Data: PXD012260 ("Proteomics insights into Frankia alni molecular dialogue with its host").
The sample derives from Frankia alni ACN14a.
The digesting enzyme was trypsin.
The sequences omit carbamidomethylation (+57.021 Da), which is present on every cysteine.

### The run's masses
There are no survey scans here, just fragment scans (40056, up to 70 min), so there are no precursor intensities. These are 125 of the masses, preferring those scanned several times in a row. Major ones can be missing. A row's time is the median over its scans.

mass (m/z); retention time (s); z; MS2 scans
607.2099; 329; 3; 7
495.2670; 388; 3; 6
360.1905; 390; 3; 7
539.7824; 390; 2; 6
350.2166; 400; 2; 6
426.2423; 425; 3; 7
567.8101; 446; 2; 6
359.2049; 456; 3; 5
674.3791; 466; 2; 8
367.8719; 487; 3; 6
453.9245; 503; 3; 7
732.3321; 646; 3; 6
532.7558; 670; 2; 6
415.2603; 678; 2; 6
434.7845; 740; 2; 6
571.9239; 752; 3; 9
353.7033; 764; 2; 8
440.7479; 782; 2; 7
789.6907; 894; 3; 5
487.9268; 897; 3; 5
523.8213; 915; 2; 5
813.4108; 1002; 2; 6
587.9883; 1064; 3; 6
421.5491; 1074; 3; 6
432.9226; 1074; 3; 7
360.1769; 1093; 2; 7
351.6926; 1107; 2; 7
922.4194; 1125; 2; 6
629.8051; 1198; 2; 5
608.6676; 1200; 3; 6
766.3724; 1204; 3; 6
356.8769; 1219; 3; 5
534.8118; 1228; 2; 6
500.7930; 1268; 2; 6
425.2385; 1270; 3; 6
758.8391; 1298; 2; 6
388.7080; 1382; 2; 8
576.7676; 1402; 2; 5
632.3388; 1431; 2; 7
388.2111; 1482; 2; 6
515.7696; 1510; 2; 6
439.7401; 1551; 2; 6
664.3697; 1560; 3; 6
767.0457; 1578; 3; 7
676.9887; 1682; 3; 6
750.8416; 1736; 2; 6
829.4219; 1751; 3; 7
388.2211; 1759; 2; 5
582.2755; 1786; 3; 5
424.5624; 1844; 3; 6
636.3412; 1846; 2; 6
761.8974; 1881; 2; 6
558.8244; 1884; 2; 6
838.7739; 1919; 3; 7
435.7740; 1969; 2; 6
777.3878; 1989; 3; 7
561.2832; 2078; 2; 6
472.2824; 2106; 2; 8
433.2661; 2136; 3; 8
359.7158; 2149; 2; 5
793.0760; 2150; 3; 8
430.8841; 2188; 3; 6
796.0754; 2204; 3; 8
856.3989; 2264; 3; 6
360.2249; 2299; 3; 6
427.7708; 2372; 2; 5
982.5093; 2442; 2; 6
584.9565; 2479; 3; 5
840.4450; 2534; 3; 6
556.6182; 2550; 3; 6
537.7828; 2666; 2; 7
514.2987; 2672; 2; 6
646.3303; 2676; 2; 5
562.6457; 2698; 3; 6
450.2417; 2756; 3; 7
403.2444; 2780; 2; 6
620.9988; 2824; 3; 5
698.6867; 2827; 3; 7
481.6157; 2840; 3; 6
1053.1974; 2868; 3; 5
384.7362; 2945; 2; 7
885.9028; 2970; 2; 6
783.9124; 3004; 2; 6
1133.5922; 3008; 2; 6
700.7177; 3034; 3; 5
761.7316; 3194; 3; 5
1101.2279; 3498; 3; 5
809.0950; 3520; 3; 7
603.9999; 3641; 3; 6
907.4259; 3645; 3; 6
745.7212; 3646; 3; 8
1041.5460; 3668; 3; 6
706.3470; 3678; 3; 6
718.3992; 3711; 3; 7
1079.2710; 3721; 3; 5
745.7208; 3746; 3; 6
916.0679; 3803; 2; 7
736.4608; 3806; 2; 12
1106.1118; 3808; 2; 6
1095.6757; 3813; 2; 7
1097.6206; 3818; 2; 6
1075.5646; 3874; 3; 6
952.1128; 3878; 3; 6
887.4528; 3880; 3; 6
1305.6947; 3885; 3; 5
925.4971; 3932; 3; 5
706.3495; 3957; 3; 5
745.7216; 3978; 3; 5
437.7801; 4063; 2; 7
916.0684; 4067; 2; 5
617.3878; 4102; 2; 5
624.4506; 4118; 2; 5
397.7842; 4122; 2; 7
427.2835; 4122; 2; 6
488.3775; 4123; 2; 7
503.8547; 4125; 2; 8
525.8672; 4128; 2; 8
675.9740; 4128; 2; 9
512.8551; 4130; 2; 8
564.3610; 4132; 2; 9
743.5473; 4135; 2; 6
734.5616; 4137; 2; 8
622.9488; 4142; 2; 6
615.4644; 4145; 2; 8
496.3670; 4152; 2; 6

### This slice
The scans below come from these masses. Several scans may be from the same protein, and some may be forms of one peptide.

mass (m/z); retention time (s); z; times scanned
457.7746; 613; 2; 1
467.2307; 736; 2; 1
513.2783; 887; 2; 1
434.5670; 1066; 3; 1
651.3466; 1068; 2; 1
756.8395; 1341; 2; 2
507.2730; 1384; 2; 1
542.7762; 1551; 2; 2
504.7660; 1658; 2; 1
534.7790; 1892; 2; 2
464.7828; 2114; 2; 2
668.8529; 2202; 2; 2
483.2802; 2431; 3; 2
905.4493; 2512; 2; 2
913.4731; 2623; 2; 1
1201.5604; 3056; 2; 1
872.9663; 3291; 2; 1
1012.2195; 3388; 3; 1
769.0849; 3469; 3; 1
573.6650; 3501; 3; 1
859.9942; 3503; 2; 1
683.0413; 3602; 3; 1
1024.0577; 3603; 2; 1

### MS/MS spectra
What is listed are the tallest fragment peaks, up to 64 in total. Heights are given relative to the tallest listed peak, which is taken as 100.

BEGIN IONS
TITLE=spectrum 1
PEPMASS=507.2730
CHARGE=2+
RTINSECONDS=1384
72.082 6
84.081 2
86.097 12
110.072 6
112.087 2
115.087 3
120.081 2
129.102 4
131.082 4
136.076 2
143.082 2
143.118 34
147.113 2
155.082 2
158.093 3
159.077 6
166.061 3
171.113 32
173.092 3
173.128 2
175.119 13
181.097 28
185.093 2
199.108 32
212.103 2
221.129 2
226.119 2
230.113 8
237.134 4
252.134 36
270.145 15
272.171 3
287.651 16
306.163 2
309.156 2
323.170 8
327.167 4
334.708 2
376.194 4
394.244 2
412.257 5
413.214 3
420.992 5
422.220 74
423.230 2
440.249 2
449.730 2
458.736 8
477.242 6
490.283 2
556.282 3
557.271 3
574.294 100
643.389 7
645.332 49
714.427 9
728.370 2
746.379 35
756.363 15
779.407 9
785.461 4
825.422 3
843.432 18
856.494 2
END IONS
Peptide: GLPTAPTSGGR
Assignment confidence: firm
Alternatives: -
Assignments:
- 175.119: y1+
- 376.194: y4+
- 477.242: y5+
- 574.294: y6+
- 287.651: y6++
- 645.332: y7+
- 323.170: y7++
- 746.379: y8+
- 843.432: y9+
- 422.220: y9++
- 171.113: b2+
- 440.249: b5+
- 158.093: y1-NH3+
- 556.282: y6-H2O+
- 557.271: y6-NH3+
- 728.370: y8-H2O+
- 825.422: y9-H2O+
- 413.214: y9-H2O++
- 143.118: a2+
- 412.257: a5+
- 155.082: internal TA-H2O
- 173.092: internal TA
- 181.097: internal PT-H2O
- 199.108: internal PT
- 252.134: internal PTA-H2O
- 270.145: internal PTA
- 86.097: imm L/I
- 112.087: imm R-NH3

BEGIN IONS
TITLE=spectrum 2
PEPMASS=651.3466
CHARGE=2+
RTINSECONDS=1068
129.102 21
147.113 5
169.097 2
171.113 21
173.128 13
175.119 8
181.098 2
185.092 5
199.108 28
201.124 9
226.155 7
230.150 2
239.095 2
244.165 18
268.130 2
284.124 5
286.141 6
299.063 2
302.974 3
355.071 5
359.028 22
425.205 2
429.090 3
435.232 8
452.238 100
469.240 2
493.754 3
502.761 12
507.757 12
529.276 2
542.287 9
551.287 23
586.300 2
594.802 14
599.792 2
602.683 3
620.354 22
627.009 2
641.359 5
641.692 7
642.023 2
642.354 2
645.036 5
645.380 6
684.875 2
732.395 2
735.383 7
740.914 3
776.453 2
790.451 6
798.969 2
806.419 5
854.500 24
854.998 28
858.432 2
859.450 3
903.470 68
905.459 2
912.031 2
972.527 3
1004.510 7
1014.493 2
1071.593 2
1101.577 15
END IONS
Peptide: ISPTPADGKPYR
Assignment confidence: firm
Alternatives: -
Assignments:
- 175.119: y1+
- 435.232: y3+
- 620.354: y5+
- 735.383: y6+
- 806.419: y7+
- 903.470: y8+
- 452.238: y8++
- 1004.510: y9+
- 502.761: y9++
- 1101.577: y10+
- 551.287: y10++
- 594.802: y11++
- 201.124: b2+
- 493.754: y9-H2O++
- 542.287: y10-H2O++
- 586.300: y11-NH3++
- 173.128: a2+
- 169.097: internal PA
- 171.113: internal PT-CO
- 181.098: internal PT-H2O
- 185.092: internal SP
- 199.108: internal PT
- 226.155: internal KP
- 268.130: internal SPT-H2O
- 284.124: internal PAD
- 286.141: internal SPT
- 469.240: internal PADGK

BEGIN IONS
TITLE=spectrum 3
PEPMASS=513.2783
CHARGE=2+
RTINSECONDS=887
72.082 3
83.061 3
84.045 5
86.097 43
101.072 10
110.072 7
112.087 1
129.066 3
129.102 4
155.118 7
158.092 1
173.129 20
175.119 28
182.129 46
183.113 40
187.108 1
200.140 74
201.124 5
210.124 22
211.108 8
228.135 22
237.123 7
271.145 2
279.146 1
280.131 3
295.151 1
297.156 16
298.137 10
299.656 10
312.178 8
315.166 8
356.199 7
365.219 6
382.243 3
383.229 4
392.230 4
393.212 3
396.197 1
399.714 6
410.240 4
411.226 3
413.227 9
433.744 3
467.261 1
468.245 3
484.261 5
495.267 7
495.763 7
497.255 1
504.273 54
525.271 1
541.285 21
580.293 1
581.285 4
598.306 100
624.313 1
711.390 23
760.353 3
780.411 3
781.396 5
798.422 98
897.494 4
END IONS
Peptide: QVSLGGATHR
Assignment confidence: firm
Alternatives: -
Assignments:
- 175.119: y1+
- 312.178: y2+
- 413.227: y3+
- 484.261: y4+
- 541.285: y5+
- 271.145: y5++
- 598.306: y6+
- 299.656: y6++
- 711.390: y7+
- 356.199: y7++
- 798.422: y8+
- 399.714: y8++
- 897.494: y9+
- 228.135: b2+
- 315.166: b3+
- 158.092: y1-NH3+
- 295.151: y2-NH3+
- 396.197: y3-NH3+
- 580.293: y6-H2O+
- 780.411: y8-H2O+
- 781.396: y8-NH3+
- 210.124: b2-H2O+
- 211.108: b2-NH3+
- 297.156: b3-H2O+
- 298.137: b3-NH3+
- 410.240: b4-H2O+
- 411.226: b4-NH3+
- 467.261: b5-H2O+
- 468.245: b5-NH3+
- 525.271: b6-NH3+
- 101.072: a1+
- 200.140: a2+
- 504.273: p-H2O++
- 129.066: internal GA
- 173.129: internal SL-CO
- 183.113: internal SL-H2O
- 187.108: internal VS
- 201.124: internal SL
- 72.082: imm V
- 84.045: imm Q-NH3
- 86.097: imm L/I
- 110.072: imm H
- 112.087: imm R-NH3

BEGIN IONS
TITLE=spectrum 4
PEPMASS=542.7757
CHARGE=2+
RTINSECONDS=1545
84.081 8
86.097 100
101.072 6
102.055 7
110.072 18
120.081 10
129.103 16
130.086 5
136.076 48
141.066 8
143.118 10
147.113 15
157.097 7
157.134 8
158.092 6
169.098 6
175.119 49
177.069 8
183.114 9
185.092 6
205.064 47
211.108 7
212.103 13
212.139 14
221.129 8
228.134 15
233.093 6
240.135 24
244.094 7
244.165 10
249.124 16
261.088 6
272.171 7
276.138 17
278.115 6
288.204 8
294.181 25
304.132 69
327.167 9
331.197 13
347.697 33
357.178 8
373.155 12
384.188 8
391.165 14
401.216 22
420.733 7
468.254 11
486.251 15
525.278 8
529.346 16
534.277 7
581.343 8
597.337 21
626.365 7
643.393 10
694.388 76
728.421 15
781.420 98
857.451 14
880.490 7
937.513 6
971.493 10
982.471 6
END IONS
Peptide: M(+15.99)GVSPPVPER
Assignment confidence: firm
Alternatives: -
Assignments:
- 175.119: y1+
- 401.216: y3+
- 597.337: y5+
- 694.388: y6+
- 347.697: y6++
- 781.420: y7+
- 880.490: y8+
- 937.513: y9+
- 205.064: b2+
- 304.132: b3+
- 391.165: b4+
- 158.092: y1-NH3+
- 384.188: y3-NH3+
- 141.066: b2-CH4SO+
- 240.135: b3-CH4SO+
- 327.167: b4-CH4SO+
- 373.155: b4-H2O+
- 177.069: a2+
- 276.138: a3+
- 129.103: internal GV-CO
- 157.097: internal GV
- 185.092: internal SP
- 294.181: internal PPV
- 102.055: imm E
Another precursor seems to contribute: INEFLHSPK [z=2] - y1+ 147.113, b2+ 228.134, y2+ 244.165, y3+ 331.197, b3+ 357.178, y4+ 468.254, y5+ 581.343, y7+ 857.451, y8+ 971.493

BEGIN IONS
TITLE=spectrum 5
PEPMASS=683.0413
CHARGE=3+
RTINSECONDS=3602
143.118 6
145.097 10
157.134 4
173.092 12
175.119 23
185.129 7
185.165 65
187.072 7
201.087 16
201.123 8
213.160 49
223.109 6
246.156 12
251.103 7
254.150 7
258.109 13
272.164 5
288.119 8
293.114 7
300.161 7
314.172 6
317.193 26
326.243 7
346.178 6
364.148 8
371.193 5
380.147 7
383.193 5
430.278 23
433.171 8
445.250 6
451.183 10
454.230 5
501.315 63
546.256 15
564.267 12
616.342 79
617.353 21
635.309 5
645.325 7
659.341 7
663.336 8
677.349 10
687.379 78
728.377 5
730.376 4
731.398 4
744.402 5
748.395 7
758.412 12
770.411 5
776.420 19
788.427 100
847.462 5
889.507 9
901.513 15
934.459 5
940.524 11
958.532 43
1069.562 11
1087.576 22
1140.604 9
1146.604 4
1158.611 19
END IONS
Peptide: LVLSYEALAEGLTADAIAAR
Assignment confidence: firm
Alternatives: -
Assignments:
- 175.119: y1+
- 246.156: y2+
- 317.193: y3+
- 430.278: y4+
- 501.315: y5+
- 616.342: y6+
- 687.379: y7+
- 788.427: y8+
- 901.513: y9+
- 958.532: y10+
- 1087.576: y11+
- 1158.611: y12+
- 213.160: b2+
- 326.243: b3+
- 776.420: b7+
- 889.507: b8+
- 1146.604: b11+
- 770.411: y8-H2O+
- 940.524: y10-H2O+
- 1069.562: y11-H2O+
- 1140.604: y12-H2O+
- 758.412: b7-H2O+
- 185.165: a2+
- 145.097: internal TA-CO
- 157.134: internal AL-CO
- 173.092: internal TA
- 185.129: internal AL
- 187.072: internal EG
- 201.087: internal EA
- 201.123: internal LS
- 223.109: internal SY-CO
- 251.103: internal SY
- 258.109: internal AEG
- 288.119: internal TAD
- 293.114: internal YE
- 314.172: internal EAL
- 364.148: internal YEA
- 371.193: internal LAEG
- 380.147: internal SYE
- 451.183: internal SYEA

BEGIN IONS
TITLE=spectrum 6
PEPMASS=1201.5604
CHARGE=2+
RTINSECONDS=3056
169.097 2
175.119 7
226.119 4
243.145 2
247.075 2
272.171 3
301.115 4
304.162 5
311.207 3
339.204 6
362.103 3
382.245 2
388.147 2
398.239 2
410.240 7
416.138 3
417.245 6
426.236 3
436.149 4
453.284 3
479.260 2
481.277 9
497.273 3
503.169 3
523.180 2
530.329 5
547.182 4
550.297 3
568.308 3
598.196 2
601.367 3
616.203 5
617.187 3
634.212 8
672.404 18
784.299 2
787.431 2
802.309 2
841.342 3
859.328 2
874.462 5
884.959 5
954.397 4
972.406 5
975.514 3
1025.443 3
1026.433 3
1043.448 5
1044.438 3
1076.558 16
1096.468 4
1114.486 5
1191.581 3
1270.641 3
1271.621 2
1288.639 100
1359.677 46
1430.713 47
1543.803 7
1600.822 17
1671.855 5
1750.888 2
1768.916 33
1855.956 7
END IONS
Peptide: MDDGQSPAGLAAPDTTSDAALLER
Assignment confidence: firm
Alternatives: -
Assignments:
- 175.119: y1+
- 304.162: y2+
- 417.245: y3+
- 530.329: y4+
- 601.367: y5+
- 672.404: y6+
- 787.431: y7+
- 874.462: y8+
- 975.514: y9+
- 1076.558: y10+
- 1191.581: y11+
- 1288.639: y12+
- 1359.677: y13+
- 1430.713: y14+
- 1543.803: y15+
- 1600.822: y16+
- 1671.855: y17+
- 1768.916: y18+
- 884.959: y18++
- 1855.956: y19+
- 247.075: b2+
- 362.103: b3+
- 547.182: b5+
- 634.212: b6+
- 802.309: b8+
- 859.328: b9+
- 972.406: b10+
- 1043.448: b11+
- 1114.486: b12+
- 1270.641: y12-H2O+
- 1271.621: y12-NH3+
- 1750.888: y18-H2O+
- 616.203: b6-H2O+
- 617.187: b6-NH3+
- 784.299: b8-H2O+
- 954.397: b10-H2O+
- 1025.443: b11-H2O+
- 1096.468: b12-H2O+
- 169.097: internal PA
- 226.119: internal PAG
- 301.115: internal DGQ
- 339.204: internal PAGL
- 388.147: internal DGQS
- 410.240: internal PAGLA
- 416.138: internal DDGQ
- 481.277: internal PAGLAA

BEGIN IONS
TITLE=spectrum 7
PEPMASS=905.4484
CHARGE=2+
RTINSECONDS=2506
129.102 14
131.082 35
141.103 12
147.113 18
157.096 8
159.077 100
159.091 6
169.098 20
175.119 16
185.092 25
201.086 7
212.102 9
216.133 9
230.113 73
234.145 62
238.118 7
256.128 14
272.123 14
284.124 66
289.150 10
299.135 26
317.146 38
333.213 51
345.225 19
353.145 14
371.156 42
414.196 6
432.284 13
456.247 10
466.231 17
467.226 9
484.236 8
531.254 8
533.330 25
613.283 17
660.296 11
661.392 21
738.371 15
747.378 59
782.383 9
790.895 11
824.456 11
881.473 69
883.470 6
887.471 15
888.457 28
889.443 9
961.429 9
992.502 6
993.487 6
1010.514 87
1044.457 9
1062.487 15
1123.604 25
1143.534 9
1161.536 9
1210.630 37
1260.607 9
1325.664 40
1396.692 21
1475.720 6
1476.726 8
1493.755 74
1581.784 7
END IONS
Peptide: SAASPADSIEGYQTVVSK
Assignment confidence: firm
Alternatives: -
Assignments:
- 147.113: y1+
- 234.145: y2+
- 333.213: y3+
- 432.284: y4+
- 533.330: y5+
- 661.392: y6+
- 824.456: y7+
- 881.473: y8+
- 1010.514: y9+
- 1123.604: y10+
- 1210.630: y11+
- 1325.664: y12+
- 1396.692: y13+
- 1493.755: y14+
- 747.378: y14++
- 790.895: y15++
- 159.077: b2+
- 230.113: b3+
- 317.146: b4+
- 414.196: b5+
- 129.102: y1-H2O+
- 216.133: y2-H2O+
- 992.502: y9-H2O+
- 993.487: y9-NH3+
- 1476.726: y14-NH3+
- 738.371: y14-H2O++
- 212.102: b3-H2O+
- 299.135: b4-H2O+
- 467.226: b6-H2O+
- 131.082: a2+
- 289.150: a4+
- 141.103: internal PA-CO
- 157.096: internal SP-CO
- 169.098: internal PA
- 185.092: internal SP
- 238.118: internal ASP-H2O
- 256.128: internal ASP
- 284.124: internal PAD
- 371.156: internal SPAD
- 613.283: internal PADSIE

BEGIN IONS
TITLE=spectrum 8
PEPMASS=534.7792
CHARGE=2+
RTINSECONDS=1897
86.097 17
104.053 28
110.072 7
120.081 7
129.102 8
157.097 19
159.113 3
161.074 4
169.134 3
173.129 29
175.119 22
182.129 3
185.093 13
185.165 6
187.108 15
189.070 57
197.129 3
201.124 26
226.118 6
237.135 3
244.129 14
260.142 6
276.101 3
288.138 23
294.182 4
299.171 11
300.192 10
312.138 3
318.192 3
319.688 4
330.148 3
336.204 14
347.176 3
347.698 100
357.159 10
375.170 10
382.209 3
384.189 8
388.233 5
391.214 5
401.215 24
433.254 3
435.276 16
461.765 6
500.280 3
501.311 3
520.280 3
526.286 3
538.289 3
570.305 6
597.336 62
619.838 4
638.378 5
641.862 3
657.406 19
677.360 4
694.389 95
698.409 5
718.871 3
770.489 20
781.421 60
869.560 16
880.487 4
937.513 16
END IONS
Against scan 4, this peptide measures about 15.99 Da lighter. The peaks in common include scan 4's y1+, y3+, y5+, y6+, y6++, y7+, y8+ and y9+. Shifted by that mass: scan 4's b2+ to 189.070, b3+ to 288.138, b4+ to 375.170.
Peptide: MGVSPPVPER
Assignment confidence: firm
Alternatives: -
Assignments:
- 175.119: y1+
- 401.215: y3+
- 500.280: y4+
- 597.336: y5+
- 299.171: y5++
- 694.389: y6+
- 347.698: y6++
- 781.421: y7+
- 391.214: y7++
- 880.487: y8+
- 937.513: y9+
- 189.070: b2+
- 288.138: b3+
- 375.170: b4+
- 384.189: y3-NH3+
- 677.360: y6-NH3+
- 382.209: y7-H2O++
- 357.159: b4-H2O+
- 161.074: a2+
- 260.142: a3+
- 347.176: a4+
- 129.102: internal GV-CO
- 157.097: internal GV
- 159.113: internal VS-CO
- 169.134: internal PV-CO
- 185.093: internal SP
- 187.108: internal VS
- 197.129: internal PV
- 226.118: internal GVS-H2O
- 244.129: internal GVS
- 294.182: internal PPV
- 520.280: internal PPVPE
- 104.053: imm M

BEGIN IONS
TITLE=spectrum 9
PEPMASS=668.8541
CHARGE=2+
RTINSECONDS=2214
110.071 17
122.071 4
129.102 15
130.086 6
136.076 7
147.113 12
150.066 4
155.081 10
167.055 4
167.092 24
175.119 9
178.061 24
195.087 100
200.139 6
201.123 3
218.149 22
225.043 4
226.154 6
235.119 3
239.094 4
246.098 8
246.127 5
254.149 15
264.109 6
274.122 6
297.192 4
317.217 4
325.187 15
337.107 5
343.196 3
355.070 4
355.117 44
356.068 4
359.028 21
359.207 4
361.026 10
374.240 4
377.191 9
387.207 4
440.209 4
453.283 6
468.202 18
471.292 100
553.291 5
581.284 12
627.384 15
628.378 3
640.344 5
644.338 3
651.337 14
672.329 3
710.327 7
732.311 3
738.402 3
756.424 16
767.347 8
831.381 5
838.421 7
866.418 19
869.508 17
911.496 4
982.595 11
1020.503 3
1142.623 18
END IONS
Peptide: GHCLLEGVPGVAK
Assignment confidence: firm
Alternatives: -
Assignments:
- 147.113: y1+
- 218.149: y2+
- 317.217: y3+
- 374.240: y4+
- 471.292: y5+
- 627.384: y7+
- 756.424: y8+
- 869.508: y9+
- 982.595: y10+
- 1142.623: y11+
- 640.344: y12++
- 195.087: b2+
- 355.117: b3+
- 468.202: b4+
- 581.284: b5+
- 710.327: b6+
- 767.347: b7+
- 866.418: b8+
- 129.102: y1-H2O+
- 130.086: y1-NH3+
- 200.139: y2-H2O+
- 201.123: y2-NH3+
- 337.107: b3-H2O+
- 167.092: a2+
- 440.209: a4+
- 553.291: a5+
- 838.421: a8+
- 155.081: internal PG
- 246.127: internal CL-CO
- 254.149: internal GVP
- 274.122: internal CL
- 325.187: internal PGVA
- 387.207: internal CLL
- 110.071: imm H

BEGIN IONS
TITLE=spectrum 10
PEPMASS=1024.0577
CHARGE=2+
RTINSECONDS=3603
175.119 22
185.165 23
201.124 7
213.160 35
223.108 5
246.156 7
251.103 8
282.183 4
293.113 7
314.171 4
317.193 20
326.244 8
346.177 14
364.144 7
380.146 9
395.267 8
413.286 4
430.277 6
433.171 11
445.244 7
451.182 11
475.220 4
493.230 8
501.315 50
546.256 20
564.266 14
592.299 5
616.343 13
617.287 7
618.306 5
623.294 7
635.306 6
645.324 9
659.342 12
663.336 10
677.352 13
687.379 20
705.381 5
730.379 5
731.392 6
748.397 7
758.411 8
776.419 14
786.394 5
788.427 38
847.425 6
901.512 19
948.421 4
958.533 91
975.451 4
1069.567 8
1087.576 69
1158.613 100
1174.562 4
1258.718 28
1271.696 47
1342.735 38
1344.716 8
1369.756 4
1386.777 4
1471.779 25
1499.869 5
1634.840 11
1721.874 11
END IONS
Same neutral mass as scan 5, at another charge and at about the same time. Shared peaks include that scan's y5+, y6+, y7+, y8+, y9+, y10+, y11+ and y12+.
Peptide: LVLSYEALAEGLTADAIAAR
Assignment confidence: firm
Alternatives: -
Assignments:
- 175.119: y1+
- 246.156: y2+
- 317.193: y3+
- 430.277: y4+
- 501.315: y5+
- 616.343: y6+
- 687.379: y7+
- 788.427: y8+
- 901.512: y9+
- 958.533: y10+
- 1087.576: y11+
- 1158.613: y12+
- 1271.696: y13+
- 1342.735: y14+
- 1471.779: y15+
- 1634.840: y16+
- 1721.874: y17+
- 213.160: b2+
- 326.244: b3+
- 705.381: b6+
- 776.419: b7+
- 1069.567: y11-H2O+
- 395.267: b4-H2O+
- 758.411: b7-H2O+
- 185.165: a2+
- 201.124: internal LS
- 223.108: internal SY-CO
- 251.103: internal SY
- 293.113: internal YE
- 314.171: internal EAL
- 380.146: internal SYE
- 451.182: internal SYEA
- 493.230: internal LSYE

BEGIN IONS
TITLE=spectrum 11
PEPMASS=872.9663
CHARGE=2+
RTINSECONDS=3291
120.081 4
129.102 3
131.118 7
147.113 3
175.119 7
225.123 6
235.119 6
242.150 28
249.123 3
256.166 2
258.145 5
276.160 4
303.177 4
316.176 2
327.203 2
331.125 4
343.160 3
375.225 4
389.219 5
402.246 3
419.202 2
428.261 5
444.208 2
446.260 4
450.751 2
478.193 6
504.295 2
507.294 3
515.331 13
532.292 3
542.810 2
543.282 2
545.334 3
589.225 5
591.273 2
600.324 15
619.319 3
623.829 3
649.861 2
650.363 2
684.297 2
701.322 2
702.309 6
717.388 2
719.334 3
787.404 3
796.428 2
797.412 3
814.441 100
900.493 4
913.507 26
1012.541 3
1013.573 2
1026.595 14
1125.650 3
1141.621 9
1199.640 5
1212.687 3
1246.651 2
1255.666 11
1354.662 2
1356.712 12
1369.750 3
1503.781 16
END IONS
Peptide: IQFTNDLVPSDIVGAR
Assignment confidence: firm
Alternatives: -
Assignments:
- 175.119: y1+
- 303.177: y3+
- 402.246: y4+
- 515.331: y5+
- 717.388: y7+
- 814.441: y8+
- 913.507: y9+
- 1026.595: y10+
- 1141.621: y11+
- 1255.666: y12+
- 1356.712: y13+
- 1503.781: y14+
- 242.150: b2+
- 389.219: b3+
- 719.334: b6+
- 796.428: y8-H2O+
- 797.412: y8-NH3+
- 225.123: b2-NH3+
- 701.322: b6-H2O+
- 702.309: b6-NH3+
- 249.123: internal FT
- 331.125: internal TND
- 343.160: internal NDL
- 444.208: internal TNDL
- 478.193: internal FTND
- 120.081: imm F

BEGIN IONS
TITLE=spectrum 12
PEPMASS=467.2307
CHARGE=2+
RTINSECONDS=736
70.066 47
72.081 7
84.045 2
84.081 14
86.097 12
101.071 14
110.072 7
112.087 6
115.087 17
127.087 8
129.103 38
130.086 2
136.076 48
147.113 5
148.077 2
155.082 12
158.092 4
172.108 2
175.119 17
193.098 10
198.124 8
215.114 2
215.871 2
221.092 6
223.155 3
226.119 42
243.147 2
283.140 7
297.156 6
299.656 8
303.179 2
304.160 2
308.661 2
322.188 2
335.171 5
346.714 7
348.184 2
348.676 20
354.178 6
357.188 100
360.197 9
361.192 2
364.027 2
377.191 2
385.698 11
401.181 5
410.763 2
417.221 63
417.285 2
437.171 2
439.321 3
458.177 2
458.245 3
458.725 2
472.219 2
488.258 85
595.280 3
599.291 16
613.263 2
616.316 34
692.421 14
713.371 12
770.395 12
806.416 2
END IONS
Peptide: YGPQAGGAGR
Assignment confidence: firm
Alternatives: -
Assignments:
- 175.119: y1+
- 303.179: y3+
- 360.197: y4+
- 417.221: y5+
- 488.258: y6+
- 616.316: y7+
- 308.661: y7++
- 713.371: y8+
- 357.188: y8++
- 770.395: y9+
- 385.698: y9++
- 221.092: b2+
- 158.092: y1-NH3+
- 215.114: y2-NH3+
- 599.291: y7-NH3+
- 348.676: y8-NH3++
- 377.191: y9-NH3++
- 193.098: a2+
- 127.087: internal GP-CO
- 155.082: internal GP
- 198.124: internal PQ-CO
- 226.119: internal PQ
- 283.140: internal GPQ
- 297.156: internal PQA
- 354.178: internal GPQA
- 70.066: imm P
- 84.045: imm Q-NH3
- 101.071: imm Q
- 112.087: imm R-NH3
- 136.076: imm Y

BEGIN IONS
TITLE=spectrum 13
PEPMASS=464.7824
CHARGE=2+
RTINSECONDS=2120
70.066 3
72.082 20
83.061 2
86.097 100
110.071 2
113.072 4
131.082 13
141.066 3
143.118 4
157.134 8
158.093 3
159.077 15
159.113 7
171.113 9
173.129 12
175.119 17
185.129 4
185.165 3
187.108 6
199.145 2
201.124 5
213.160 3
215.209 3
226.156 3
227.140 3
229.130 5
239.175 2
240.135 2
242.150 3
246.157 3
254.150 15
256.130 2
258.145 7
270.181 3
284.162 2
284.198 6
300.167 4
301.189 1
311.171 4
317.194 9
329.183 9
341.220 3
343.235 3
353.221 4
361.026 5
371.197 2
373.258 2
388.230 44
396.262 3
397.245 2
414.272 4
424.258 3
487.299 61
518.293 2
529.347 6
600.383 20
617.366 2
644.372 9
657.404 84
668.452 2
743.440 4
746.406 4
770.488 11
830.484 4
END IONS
Peptide: ASLGLVAAAR
Assignment confidence: firm
Alternatives: -
Assignments:
- 175.119: y1+
- 246.157: y2+
- 317.194: y3+
- 388.230: y4+
- 487.299: y5+
- 600.383: y6+
- 657.404: y7+
- 770.488: y8+
- 159.077: b2+
- 329.183: b4+
- 158.093: y1-NH3+
- 229.130: y2-NH3+
- 300.167: y3-NH3+
- 141.066: b2-H2O+
- 254.150: b3-H2O+
- 311.171: b4-H2O+
- 424.258: b5-H2O+
- 131.082: a2+
- 301.189: a4+
- 143.118: internal LG-CO
- 171.113: internal LG
- 173.129: internal SL-CO
- 185.165: internal LV-CO
- 201.124: internal SL
- 213.160: internal LV
- 240.135: internal SLG-H2O
- 242.150: internal VAA
- 258.145: internal SLG
- 270.181: internal GLV
- 284.198: internal LGL
- 341.220: internal GLVA
- 72.082: imm V
- 86.097: imm L/I

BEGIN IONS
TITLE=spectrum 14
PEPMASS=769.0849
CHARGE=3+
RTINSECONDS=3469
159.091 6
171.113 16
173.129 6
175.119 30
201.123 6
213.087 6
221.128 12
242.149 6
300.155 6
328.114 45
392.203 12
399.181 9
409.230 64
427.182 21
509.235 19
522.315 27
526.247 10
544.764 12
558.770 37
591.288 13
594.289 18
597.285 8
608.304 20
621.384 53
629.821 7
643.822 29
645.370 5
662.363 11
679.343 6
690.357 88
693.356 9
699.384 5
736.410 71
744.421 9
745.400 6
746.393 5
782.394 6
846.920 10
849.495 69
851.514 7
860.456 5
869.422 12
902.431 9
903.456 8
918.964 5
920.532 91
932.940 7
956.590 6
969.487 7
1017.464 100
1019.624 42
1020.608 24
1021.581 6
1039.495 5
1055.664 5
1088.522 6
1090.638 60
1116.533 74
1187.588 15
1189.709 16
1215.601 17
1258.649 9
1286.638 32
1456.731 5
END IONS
Peptide: GRDYVVPDDVVAVALDVLPHR
Assignment confidence: firm
Alternatives: -
Assignments:
- 175.119: y1+
- 409.230: y3+
- 522.315: y4+
- 621.384: y5+
- 736.410: y6+
- 849.495: y7+
- 920.532: y8+
- 1090.638: y10+
- 1189.709: y11+
- 591.288: b5+
- 690.357: b6+
- 902.431: b8+
- 1017.464: b9+
- 509.235: b9++
- 1116.533: b10+
- 558.770: b10++
- 1215.601: b11+
- 608.304: b11++
- 1286.638: b12+
- 643.822: b12++
- 693.356: b13++
- 1456.731: b14+
- 392.203: y3-NH3+
- 662.363: a6+
- 1258.649: a12+
- 171.113: internal VA
- 213.087: internal PD
- 242.149: internal AVA
- 300.155: internal ALD
- 328.114: internal PDD
- 427.182: internal VPDD
- 597.285: internal PDDVVA

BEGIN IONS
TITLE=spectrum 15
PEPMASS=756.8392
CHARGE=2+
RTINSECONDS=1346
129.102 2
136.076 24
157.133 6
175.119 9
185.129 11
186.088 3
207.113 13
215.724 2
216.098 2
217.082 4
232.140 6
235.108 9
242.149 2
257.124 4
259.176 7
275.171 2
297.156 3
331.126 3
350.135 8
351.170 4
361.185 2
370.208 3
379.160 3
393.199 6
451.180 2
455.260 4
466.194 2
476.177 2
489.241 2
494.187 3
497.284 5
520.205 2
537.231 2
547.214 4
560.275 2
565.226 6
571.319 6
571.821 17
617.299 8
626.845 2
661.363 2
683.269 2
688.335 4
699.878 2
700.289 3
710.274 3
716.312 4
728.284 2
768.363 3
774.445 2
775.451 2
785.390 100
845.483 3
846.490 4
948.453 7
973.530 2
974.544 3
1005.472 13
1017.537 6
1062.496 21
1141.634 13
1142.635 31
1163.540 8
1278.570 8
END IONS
Peptide: YADTGGYPAGAQEGR
Assignment confidence: firm
Alternatives: -
Assignments:
- 175.119: y1+
- 232.140: y2+
- 361.185: y3+
- 489.241: y4+
- 560.275: y5+
- 617.299: y6+
- 688.335: y7+
- 785.390: y8+
- 393.199: y8++
- 948.453: y9+
- 1005.472: y10+
- 1062.496: y11+
- 1163.540: y12+
- 1278.570: y13+
- 235.108: b2+
- 350.135: b3+
- 451.180: b4+
- 565.226: b6+
- 728.284: b7+
- 768.363: y8-NH3+
- 547.214: b6-H2O+
- 710.274: b7-H2O+
- 207.113: a2+
- 537.231: a6+
- 700.289: a7+
- 216.098: internal TGG
- 217.082: internal DT
- 257.124: internal GAQ
- 297.156: internal PAGA
- 331.126: internal DTGG
- 379.160: internal TGGY
- 136.076: imm Y

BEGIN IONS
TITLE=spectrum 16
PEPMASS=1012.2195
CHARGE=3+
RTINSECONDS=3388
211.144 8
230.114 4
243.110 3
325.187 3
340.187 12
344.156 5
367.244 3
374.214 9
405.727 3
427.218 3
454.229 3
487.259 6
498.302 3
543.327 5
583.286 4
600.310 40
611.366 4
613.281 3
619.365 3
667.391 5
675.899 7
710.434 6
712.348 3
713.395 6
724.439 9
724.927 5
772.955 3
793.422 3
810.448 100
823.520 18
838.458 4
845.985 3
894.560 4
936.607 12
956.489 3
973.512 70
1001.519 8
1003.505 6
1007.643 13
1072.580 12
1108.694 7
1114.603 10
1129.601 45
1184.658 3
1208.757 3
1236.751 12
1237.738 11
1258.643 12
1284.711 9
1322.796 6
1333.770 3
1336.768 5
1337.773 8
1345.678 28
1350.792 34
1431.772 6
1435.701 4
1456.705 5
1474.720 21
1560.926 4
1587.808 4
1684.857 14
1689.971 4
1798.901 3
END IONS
Peptide: LPRPFLVLATQNPIESEGVYPLPEAQR
Assignment confidence: firm
Alternatives: -
Assignments:
- 374.214: y3+
- 600.310: y5+
- 713.395: y6+
- 810.448: y7+
- 405.727: y7++
- 973.512: y8+
- 487.259: y8++
- 1072.580: y9+
- 1129.601: y10+
- 1258.643: y11+
- 1345.678: y12+
- 1474.720: y13+
- 1587.808: y14+
- 1684.857: y15+
- 1798.901: y16+
- 211.144: b2+
- 367.244: b3+
- 611.366: b5+
- 823.520: b7+
- 936.607: b8+
- 1007.643: b9+
- 1108.694: b10+
- 1236.751: b11+
- 1350.792: b12+
- 675.899: b12++
- 1560.926: b14+
- 1689.971: b15+
- 583.286: y5-NH3+
- 793.422: y7-NH3+
- 956.489: y8-NH3+
- 1456.705: y13-H2O+
- 1333.770: b12-NH3+
- 667.391: b12-NH3++
- 1208.757: a11+
- 1322.796: a12+
- 230.114: internal TQ
- 243.110: internal QN
- 325.187: internal NPI
- 340.187: internal PIE
- 344.156: internal TQN
- 427.218: internal PIES
- 454.229: internal NPIE
- 613.281: internal PIESEG
- 710.434: internal PRPFLV

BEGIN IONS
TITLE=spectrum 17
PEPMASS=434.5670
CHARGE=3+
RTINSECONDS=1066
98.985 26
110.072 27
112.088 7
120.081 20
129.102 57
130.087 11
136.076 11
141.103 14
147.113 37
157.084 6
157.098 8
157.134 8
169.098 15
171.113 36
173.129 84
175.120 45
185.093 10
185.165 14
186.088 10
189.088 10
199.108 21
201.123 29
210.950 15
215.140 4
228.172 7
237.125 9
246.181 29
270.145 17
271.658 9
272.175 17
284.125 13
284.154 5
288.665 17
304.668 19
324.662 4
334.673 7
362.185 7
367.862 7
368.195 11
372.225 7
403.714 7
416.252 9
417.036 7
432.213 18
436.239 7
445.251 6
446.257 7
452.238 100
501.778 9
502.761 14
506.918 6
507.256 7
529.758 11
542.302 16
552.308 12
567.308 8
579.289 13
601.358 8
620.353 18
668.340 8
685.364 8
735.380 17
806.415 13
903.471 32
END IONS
The same neutral mass as scan 2, at another charge and at about the same time. Shared peaks include that scan's b2+, y1+, y5+, y6+, y7+, y8+, y8++ and y9++.
Peptide: ISPTPADGKPYR
Assignment confidence: firm
Alternatives: -
Assignments:
- 175.120: y1+
- 620.353: y5+
- 735.380: y6+
- 368.195: y6++
- 806.415: y7+
- 403.714: y7++
- 903.471: y8+
- 452.238: y8++
- 502.761: y9++
- 367.862: y10+++
- 201.123: b2+
- 567.308: b6+
- 173.129: a2+
- 270.145: internal TPA
- 284.125: internal PAD
- 112.088: imm R-NH3
- 136.076: imm Y

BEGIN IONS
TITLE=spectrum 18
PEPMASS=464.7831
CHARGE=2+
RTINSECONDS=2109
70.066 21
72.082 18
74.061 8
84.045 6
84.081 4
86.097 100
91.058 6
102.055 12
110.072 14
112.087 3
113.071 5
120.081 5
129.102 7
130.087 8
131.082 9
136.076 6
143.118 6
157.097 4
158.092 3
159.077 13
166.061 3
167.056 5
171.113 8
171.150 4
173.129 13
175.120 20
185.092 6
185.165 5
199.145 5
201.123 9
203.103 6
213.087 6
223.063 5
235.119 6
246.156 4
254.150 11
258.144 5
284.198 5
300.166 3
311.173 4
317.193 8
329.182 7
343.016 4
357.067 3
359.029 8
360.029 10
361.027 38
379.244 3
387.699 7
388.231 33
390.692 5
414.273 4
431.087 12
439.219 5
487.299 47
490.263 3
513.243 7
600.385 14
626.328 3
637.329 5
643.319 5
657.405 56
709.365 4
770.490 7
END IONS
The same precursor as scan 13 and at about the same time. Recurring here: that scan's y1+, y2+, y3+, y4+, y5+, y6+, y7+ and y8+.
Peptide: ASLGLVAAAR
Assignment confidence: firm
Alternatives: -
Assignments:
- 175.120: y1+
- 246.156: y2+
- 317.193: y3+
- 388.231: y4+
- 487.299: y5+
- 600.385: y6+
- 657.405: y7+
- 770.490: y8+
- 159.077: b2+
- 329.182: b4+
- 158.092: y1-NH3+
- 300.166: y3-NH3+
- 254.150: b3-H2O+
- 311.173: b4-H2O+
- 131.082: a2+
- 143.118: internal LG-CO
- 171.113: internal LG
- 173.129: internal SL-CO
- 201.123: internal SL
- 258.144: internal SLG
- 284.198: internal LGL
- 72.082: imm V
- 86.097: imm L/I
- 112.087: imm R-NH3

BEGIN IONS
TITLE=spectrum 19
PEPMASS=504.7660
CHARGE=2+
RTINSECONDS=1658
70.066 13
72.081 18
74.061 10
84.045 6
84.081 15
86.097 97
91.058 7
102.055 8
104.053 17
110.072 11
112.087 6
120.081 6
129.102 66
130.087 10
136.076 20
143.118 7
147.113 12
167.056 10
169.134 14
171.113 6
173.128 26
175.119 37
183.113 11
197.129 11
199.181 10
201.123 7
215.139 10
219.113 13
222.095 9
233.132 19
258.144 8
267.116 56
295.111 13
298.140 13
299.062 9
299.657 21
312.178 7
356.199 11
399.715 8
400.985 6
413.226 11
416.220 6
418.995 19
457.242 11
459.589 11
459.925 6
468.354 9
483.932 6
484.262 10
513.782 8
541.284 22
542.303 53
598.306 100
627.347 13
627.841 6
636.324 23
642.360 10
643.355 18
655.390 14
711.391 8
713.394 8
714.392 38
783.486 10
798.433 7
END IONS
Relative to scan 3, the neutral mass is about 17.02 Da lighter. The peaks in common include scan 3's y3+, y4+, y5+, y6+, y6++, y7+, y7++ and y8++. Shifted by that mass: scan 3's b3+ to 298.140.
Peptide: (-17.03)-QVSLGGATHR
Assignment confidence: firm
Alternatives: -
Assignments:
- 175.119: y1+
- 312.178: y2+
- 413.226: y3+
- 484.262: y4+
- 541.284: y5+
- 598.306: y6+
- 299.657: y6++
- 711.391: y7+
- 356.199: y7++
- 399.715: y8++
- 298.140: b3+
- 84.045: a1+
- 183.113: a2+
- 258.144: internal SLG
- 72.081: imm V
- 74.061: imm T
- 86.097: imm L/I
- 110.072: imm H
- 112.087: imm R-NH3

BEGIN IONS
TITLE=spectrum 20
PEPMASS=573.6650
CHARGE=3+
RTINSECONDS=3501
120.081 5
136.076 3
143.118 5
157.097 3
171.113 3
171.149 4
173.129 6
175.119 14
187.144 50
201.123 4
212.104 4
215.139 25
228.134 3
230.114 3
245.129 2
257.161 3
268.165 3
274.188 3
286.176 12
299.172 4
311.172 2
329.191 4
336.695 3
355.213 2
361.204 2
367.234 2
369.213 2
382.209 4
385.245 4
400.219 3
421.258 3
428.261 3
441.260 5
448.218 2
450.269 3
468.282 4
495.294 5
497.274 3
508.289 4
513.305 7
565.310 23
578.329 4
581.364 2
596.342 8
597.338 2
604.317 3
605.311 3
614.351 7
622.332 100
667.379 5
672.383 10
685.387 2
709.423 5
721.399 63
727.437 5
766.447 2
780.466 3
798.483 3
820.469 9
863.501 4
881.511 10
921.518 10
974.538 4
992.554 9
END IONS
Peptide: TLAVQTLATVVGGSFVR
Assignment confidence: firm
Alternatives: -
Assignments:
- 175.119: y1+
- 274.188: y2+
- 421.258: y3+
- 508.289: y4+
- 565.310: y5+
- 622.332: y6+
- 721.399: y7+
- 361.204: y7++
- 820.469: y8+
- 921.518: y9+
- 992.554: y10+
- 215.139: b2+
- 286.176: b3+
- 385.245: b4+
- 513.305: b5+
- 614.351: b6+
- 727.437: b7+
- 257.161: y2-NH3+
- 604.317: y6-H2O+
- 605.311: y6-NH3+
- 974.538: y10-H2O+
- 268.165: b3-H2O+
- 367.234: b4-H2O+
- 495.294: b5-H2O+
- 596.342: b6-H2O+
- 709.423: b7-H2O+
- 780.466: b8-H2O+
- 881.511: b9-H2O+
- 187.144: a2+
- 143.118: internal AV-CO
- 157.097: internal VG
- 171.113: internal AV
- 173.129: internal TV-CO
- 201.123: internal TV
- 212.104: internal QT-H2O
- 228.134: internal VQ
- 230.114: internal QT
- 299.172: internal AVQ
- 400.219: internal AVQT
- 120.081: imm F

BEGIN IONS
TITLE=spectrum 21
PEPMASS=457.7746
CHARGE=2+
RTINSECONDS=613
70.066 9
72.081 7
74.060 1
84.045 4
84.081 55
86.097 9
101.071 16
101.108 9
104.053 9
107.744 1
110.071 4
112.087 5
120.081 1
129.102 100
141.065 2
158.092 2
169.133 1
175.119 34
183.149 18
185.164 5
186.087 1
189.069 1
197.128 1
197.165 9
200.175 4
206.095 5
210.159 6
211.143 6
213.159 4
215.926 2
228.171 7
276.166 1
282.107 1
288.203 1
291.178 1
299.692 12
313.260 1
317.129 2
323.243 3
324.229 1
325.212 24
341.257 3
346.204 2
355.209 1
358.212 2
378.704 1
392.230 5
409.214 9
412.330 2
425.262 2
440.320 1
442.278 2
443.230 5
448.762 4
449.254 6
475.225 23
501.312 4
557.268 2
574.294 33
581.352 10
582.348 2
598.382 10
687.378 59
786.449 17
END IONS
Peptide: KVIVGQDR
Assignment confidence: firm
Alternatives: -
Assignments:
- 175.119: y1+
- 475.225: y4+
- 574.294: y5+
- 687.378: y6+
- 786.449: y7+
- 228.171: b2+
- 341.257: b3+
- 440.320: b4+
- 158.092: y1-NH3+
- 557.268: y5-NH3+
- 210.159: b2-H2O+
- 211.143: b2-NH3+
- 323.243: b3-H2O+
- 324.229: b3-NH3+
- 101.108: a1+
- 200.175: a2+
- 313.260: a3+
- 412.330: a4+
- 72.081: imm V
- 84.045: imm Q-NH3
- 84.081: imm K-NH3
- 86.097: imm L/I
- 101.071: imm Q
- 112.087: imm R-NH3

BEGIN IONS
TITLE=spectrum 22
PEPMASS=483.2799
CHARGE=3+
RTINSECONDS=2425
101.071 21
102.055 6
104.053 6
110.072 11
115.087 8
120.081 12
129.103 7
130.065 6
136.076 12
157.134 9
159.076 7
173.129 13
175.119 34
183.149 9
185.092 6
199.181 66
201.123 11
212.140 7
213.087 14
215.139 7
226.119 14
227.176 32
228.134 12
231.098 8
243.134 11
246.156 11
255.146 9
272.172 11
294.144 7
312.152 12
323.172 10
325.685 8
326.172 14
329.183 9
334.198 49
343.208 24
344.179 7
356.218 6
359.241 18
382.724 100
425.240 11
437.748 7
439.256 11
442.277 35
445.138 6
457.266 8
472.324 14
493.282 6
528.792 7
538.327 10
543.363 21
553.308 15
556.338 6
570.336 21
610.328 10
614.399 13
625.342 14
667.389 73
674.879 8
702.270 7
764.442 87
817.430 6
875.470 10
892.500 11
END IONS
Peptide: ILETVQPPQVAPR
Assignment confidence: firm
Alternatives: -
Assignments:
- 175.119: y1+
- 272.172: y2+
- 343.208: y3+
- 442.277: y4+
- 570.336: y5+
- 667.389: y6+
- 334.198: y6++
- 764.442: y7+
- 382.724: y7++
- 892.500: y8+
- 227.176: b2+
- 356.218: b3+
- 457.266: b4+
- 556.338: b5+
- 255.146: y2-NH3+
- 553.308: y5-NH3+
- 325.685: y6-NH3++
- 875.470: y8-NH3+
- 439.256: b4-H2O+
- 538.327: b5-H2O+
- 199.181: a2+
- 173.129: internal TV-CO
- 201.123: internal TV
- 213.087: internal ET-H2O
- 215.139: internal LE-CO
- 226.119: internal QP
- 228.134: internal VQ
- 231.098: internal ET
- 243.134: internal LE
- 323.172: internal QPP
- 326.172: internal LET-H2O
- 329.183: internal TVQ
- 344.179: internal LET
- 101.071: imm Q
- 102.055: imm E

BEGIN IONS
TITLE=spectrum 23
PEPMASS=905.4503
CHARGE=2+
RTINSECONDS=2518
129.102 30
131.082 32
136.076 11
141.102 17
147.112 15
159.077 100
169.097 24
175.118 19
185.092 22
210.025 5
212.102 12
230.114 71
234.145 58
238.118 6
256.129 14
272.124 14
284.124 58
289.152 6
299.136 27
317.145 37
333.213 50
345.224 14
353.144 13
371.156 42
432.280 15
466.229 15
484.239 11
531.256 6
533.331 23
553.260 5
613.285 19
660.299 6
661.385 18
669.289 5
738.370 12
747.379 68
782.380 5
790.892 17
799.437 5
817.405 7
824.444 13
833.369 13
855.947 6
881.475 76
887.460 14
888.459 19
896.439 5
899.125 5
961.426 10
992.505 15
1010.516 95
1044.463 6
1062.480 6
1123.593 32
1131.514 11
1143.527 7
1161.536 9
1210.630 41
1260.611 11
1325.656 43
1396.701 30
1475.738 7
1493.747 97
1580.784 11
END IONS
The same precursor as scan 7 and at about the same time. Shared peaks include scan 7's y9+, y10+, y11+, y12+, y13+, y14+, y14++ and y15++.
Peptide: SAASPADSIEGYQTVVSK
Assignment confidence: firm
Alternatives: -
Assignments:
- 147.112: y1+
- 234.145: y2+
- 333.213: y3+
- 432.280: y4+
- 533.331: y5+
- 661.385: y6+
- 824.444: y7+
- 881.475: y8+
- 1010.516: y9+
- 1123.593: y10+
- 1210.630: y11+
- 1325.656: y12+
- 1396.701: y13+
- 1493.747: y14+
- 747.379: y14++
- 1580.784: y15+
- 790.892: y15++
- 159.077: b2+
- 230.114: b3+
- 317.145: b4+
- 129.102: y1-H2O+
- 992.505: y9-H2O+
- 1475.738: y14-H2O+
- 738.370: y14-H2O++
- 817.405: y16-H2O++
- 212.102: b3-H2O+
- 299.136: b4-H2O+
- 669.289: b8-H2O+
- 131.082: a2+
- 289.152: a4+
- 896.439: p-H2O++
- 141.102: internal PA-CO
- 169.097: internal PA
- 185.092: internal SP
- 238.118: internal ASP-H2O
- 256.129: internal ASP
- 284.124: internal PAD
- 371.156: internal SPAD
- 484.239: internal PADSI
- 613.285: internal PADSIE
- 136.076: imm Y

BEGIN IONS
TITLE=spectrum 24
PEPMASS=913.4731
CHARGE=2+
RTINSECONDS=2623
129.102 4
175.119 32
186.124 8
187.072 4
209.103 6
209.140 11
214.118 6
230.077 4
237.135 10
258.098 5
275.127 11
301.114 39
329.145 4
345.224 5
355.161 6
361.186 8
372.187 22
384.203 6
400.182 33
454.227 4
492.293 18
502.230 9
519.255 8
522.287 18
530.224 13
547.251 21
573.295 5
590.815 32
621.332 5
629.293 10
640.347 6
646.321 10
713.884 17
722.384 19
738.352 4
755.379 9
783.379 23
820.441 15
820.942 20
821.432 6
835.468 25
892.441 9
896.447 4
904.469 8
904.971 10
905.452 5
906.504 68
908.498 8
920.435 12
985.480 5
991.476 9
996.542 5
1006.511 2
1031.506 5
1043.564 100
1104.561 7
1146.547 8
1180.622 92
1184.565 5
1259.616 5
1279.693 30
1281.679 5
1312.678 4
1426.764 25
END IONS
Peptide: ADNVFVHHAITEFAVR
Assignment confidence: firm
Alternatives: -
Assignments:
- 175.119: y1+
- 345.224: y3+
- 492.293: y4+
- 621.332: y5+
- 722.384: y6+
- 835.468: y7+
- 906.504: y8+
- 1043.564: y9+
- 522.287: y9++
- 1180.622: y10+
- 590.815: y10++
- 1279.693: y11+
- 640.347: y11++
- 1426.764: y12+
- 713.884: y12++
- 820.441: y14++
- 187.072: b2+
- 301.114: b3+
- 400.182: b4+
- 547.251: b5+
- 646.321: b6+
- 783.379: b7+
- 920.435: b8+
- 991.476: b9+
- 1104.561: b10+
- 530.224: b5-NH3+
- 629.293: b6-NH3+
- 372.187: a4+
- 519.255: a5+
- 755.379: a7+
- 892.441: a8+
- 904.469: p-H2O++
- 186.124: internal NV-CO
- 209.103: internal HA
- 209.140: internal VH-CO
- 214.118: internal NV
- 230.077: internal DN
- 237.135: internal VH
- 275.127: internal HH
- 329.145: internal DNV
- 361.186: internal NVF
- 384.203: internal FVH
- 820.942: y14++ iso1
- 904.971: p-H2O++ iso1

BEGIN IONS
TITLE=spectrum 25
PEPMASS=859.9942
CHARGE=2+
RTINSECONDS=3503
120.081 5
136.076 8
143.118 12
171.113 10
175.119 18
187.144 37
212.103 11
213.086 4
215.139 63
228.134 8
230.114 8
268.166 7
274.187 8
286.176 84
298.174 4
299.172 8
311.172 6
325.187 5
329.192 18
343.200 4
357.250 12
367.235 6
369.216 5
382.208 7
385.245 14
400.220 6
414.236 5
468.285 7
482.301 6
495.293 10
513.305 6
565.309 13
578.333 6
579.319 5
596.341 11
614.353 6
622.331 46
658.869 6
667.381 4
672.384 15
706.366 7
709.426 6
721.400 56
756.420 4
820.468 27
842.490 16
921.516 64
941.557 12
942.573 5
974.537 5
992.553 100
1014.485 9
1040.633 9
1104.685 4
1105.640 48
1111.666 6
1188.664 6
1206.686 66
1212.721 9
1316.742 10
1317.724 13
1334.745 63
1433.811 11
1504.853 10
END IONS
Same neutral mass as scan 20, at another charge and at about the same time. Recurring here: that scan's y1+, y2+, y5+, y6+, y7+, y8+, y9+ and y10+.
Peptide: TLAVQTLATVVGGSFVR
Assignment confidence: firm
Alternatives: -
Assignments:
- 175.119: y1+
- 274.187: y2+
- 565.309: y5+
- 622.331: y6+
- 721.400: y7+
- 820.468: y8+
- 921.516: y9+
- 992.553: y10+
- 1105.640: y11+
- 1206.686: y12+
- 1334.745: y13+
- 1433.811: y14+
- 1504.853: y15+
- 215.139: b2+
- 286.176: b3+
- 385.245: b4+
- 513.305: b5+
- 614.353: b6+
- 974.537: y10-H2O+
- 1188.664: y12-H2O+
- 1316.742: y13-H2O+
- 1317.724: y13-NH3+
- 658.869: y13-H2O++
- 268.166: b3-H2O+
- 367.235: b4-H2O+
- 495.293: b5-H2O+
- 596.341: b6-H2O+
- 709.426: b7-H2O+
- 187.144: a2+
- 357.250: a4+
- 143.118: internal AV-CO
- 171.113: internal AV
- 212.103: internal QT-H2O
- 228.134: internal VQ
- 230.114: internal QT
- 299.172: internal AVQ
- 325.187: internal QTL-H2O
- 343.200: internal QTL
- 400.220: internal AVQT
- 414.236: internal QTLA
- 120.081: imm F

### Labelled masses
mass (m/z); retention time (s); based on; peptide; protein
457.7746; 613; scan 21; KVIVGQDR; Probable transcriptional regulatory protein (Q0RNS8)
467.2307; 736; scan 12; YGPQAGGAGR; non-specific serine/threonine protein kinase (Q0RAQ0)
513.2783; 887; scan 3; QVSLGGATHR; Probable transcriptional regulatory protein (Q0RNS8)
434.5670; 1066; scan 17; ISPTPADGKPYR; non-specific serine/threonine protein kinase (Q0RAQ0)
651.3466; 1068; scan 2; ISPTPADGKPYR; non-specific serine/threonine protein kinase (Q0RAQ0)
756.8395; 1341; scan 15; YADTGGYPAGAQEGR; non-specific serine/threonine protein kinase (Q0RAQ0)
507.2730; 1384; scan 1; GLPTAPTSGGR; non-specific serine/threonine protein kinase (Q0RAQ0)
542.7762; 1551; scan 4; M(+15.99)GVSPPVPER; Probable transcriptional regulatory protein (Q0RNS8)
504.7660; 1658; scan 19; (-17.03)-QVSLGGATHR; Probable transcriptional regulatory protein (Q0RNS8)
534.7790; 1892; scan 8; MGVSPPVPER; Probable transcriptional regulatory protein (Q0RNS8)
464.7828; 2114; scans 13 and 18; ASLGLVAAAR; Probable transcriptional regulatory protein (Q0RNS8)
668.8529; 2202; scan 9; GHCLLEGVPGVAK; Probable transcriptional regulatory protein (Q0RNS8)
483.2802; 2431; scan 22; ILETVQPPQVAPR; Probable transcriptional regulatory protein (Q0RNS8)
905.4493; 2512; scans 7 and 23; SAASPADSIEGYQTVVSK; non-specific serine/threonine protein kinase (Q0RAQ0)
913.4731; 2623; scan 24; ADNVFVHHAITEFAVR; Probable transcriptional regulatory protein (Q0RNS8)
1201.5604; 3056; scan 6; MDDGQSPAGLAAPDTTSDAALLER; Probable transcriptional regulatory protein (Q0RNS8)
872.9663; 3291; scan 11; IQFTNDLVPSDIVGAR; Probable transcriptional regulatory protein (Q0RNS8)
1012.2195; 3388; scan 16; LPRPFLVLATQNPIESEGVYPLPEAQR; Probable transcriptional regulatory protein (Q0RNS8)
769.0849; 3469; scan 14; GRDYVVPDDVVAVALDVLPHR; Probable transcriptional regulatory protein (Q0RNS8)
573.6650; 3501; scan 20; TLAVQTLATVVGGSFVR; Probable transcriptional regulatory protein (Q0RNS8)
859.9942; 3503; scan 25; TLAVQTLATVVGGSFVR; Probable transcriptional regulatory protein (Q0RNS8)
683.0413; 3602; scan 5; LVLSYEALAEGLTADAIAAR; Probable transcriptional regulatory protein (Q0RNS8)
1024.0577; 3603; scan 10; LVLSYEALAEGLTADAIAAR; Probable transcriptional regulatory protein (Q0RNS8)

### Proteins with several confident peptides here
- Scans 1, 2, 7, 12, 15, 17 and 23: 5 peptides of non-specific serine/threonine protein kinase (FRAAL6867, Q0RAQ0). These scans cover residues 279-289, 392-406, 410-419, 604-621 and 652-663 of its 673 residues.
- Scans 3, 4, 5, 6, 8, 9, 10, 11, 13, 14, 16, 18, 19, 20, 21, 22, 24 and 25: 13 peptides of Probable transcriptional regulatory protein (FRAAL2159, Q0RNS8). These scans cover residues 1-24, 31-38, 51-96, 141-177, 201-210, 224-239, 267-276 and 283-336 of its 370 residues.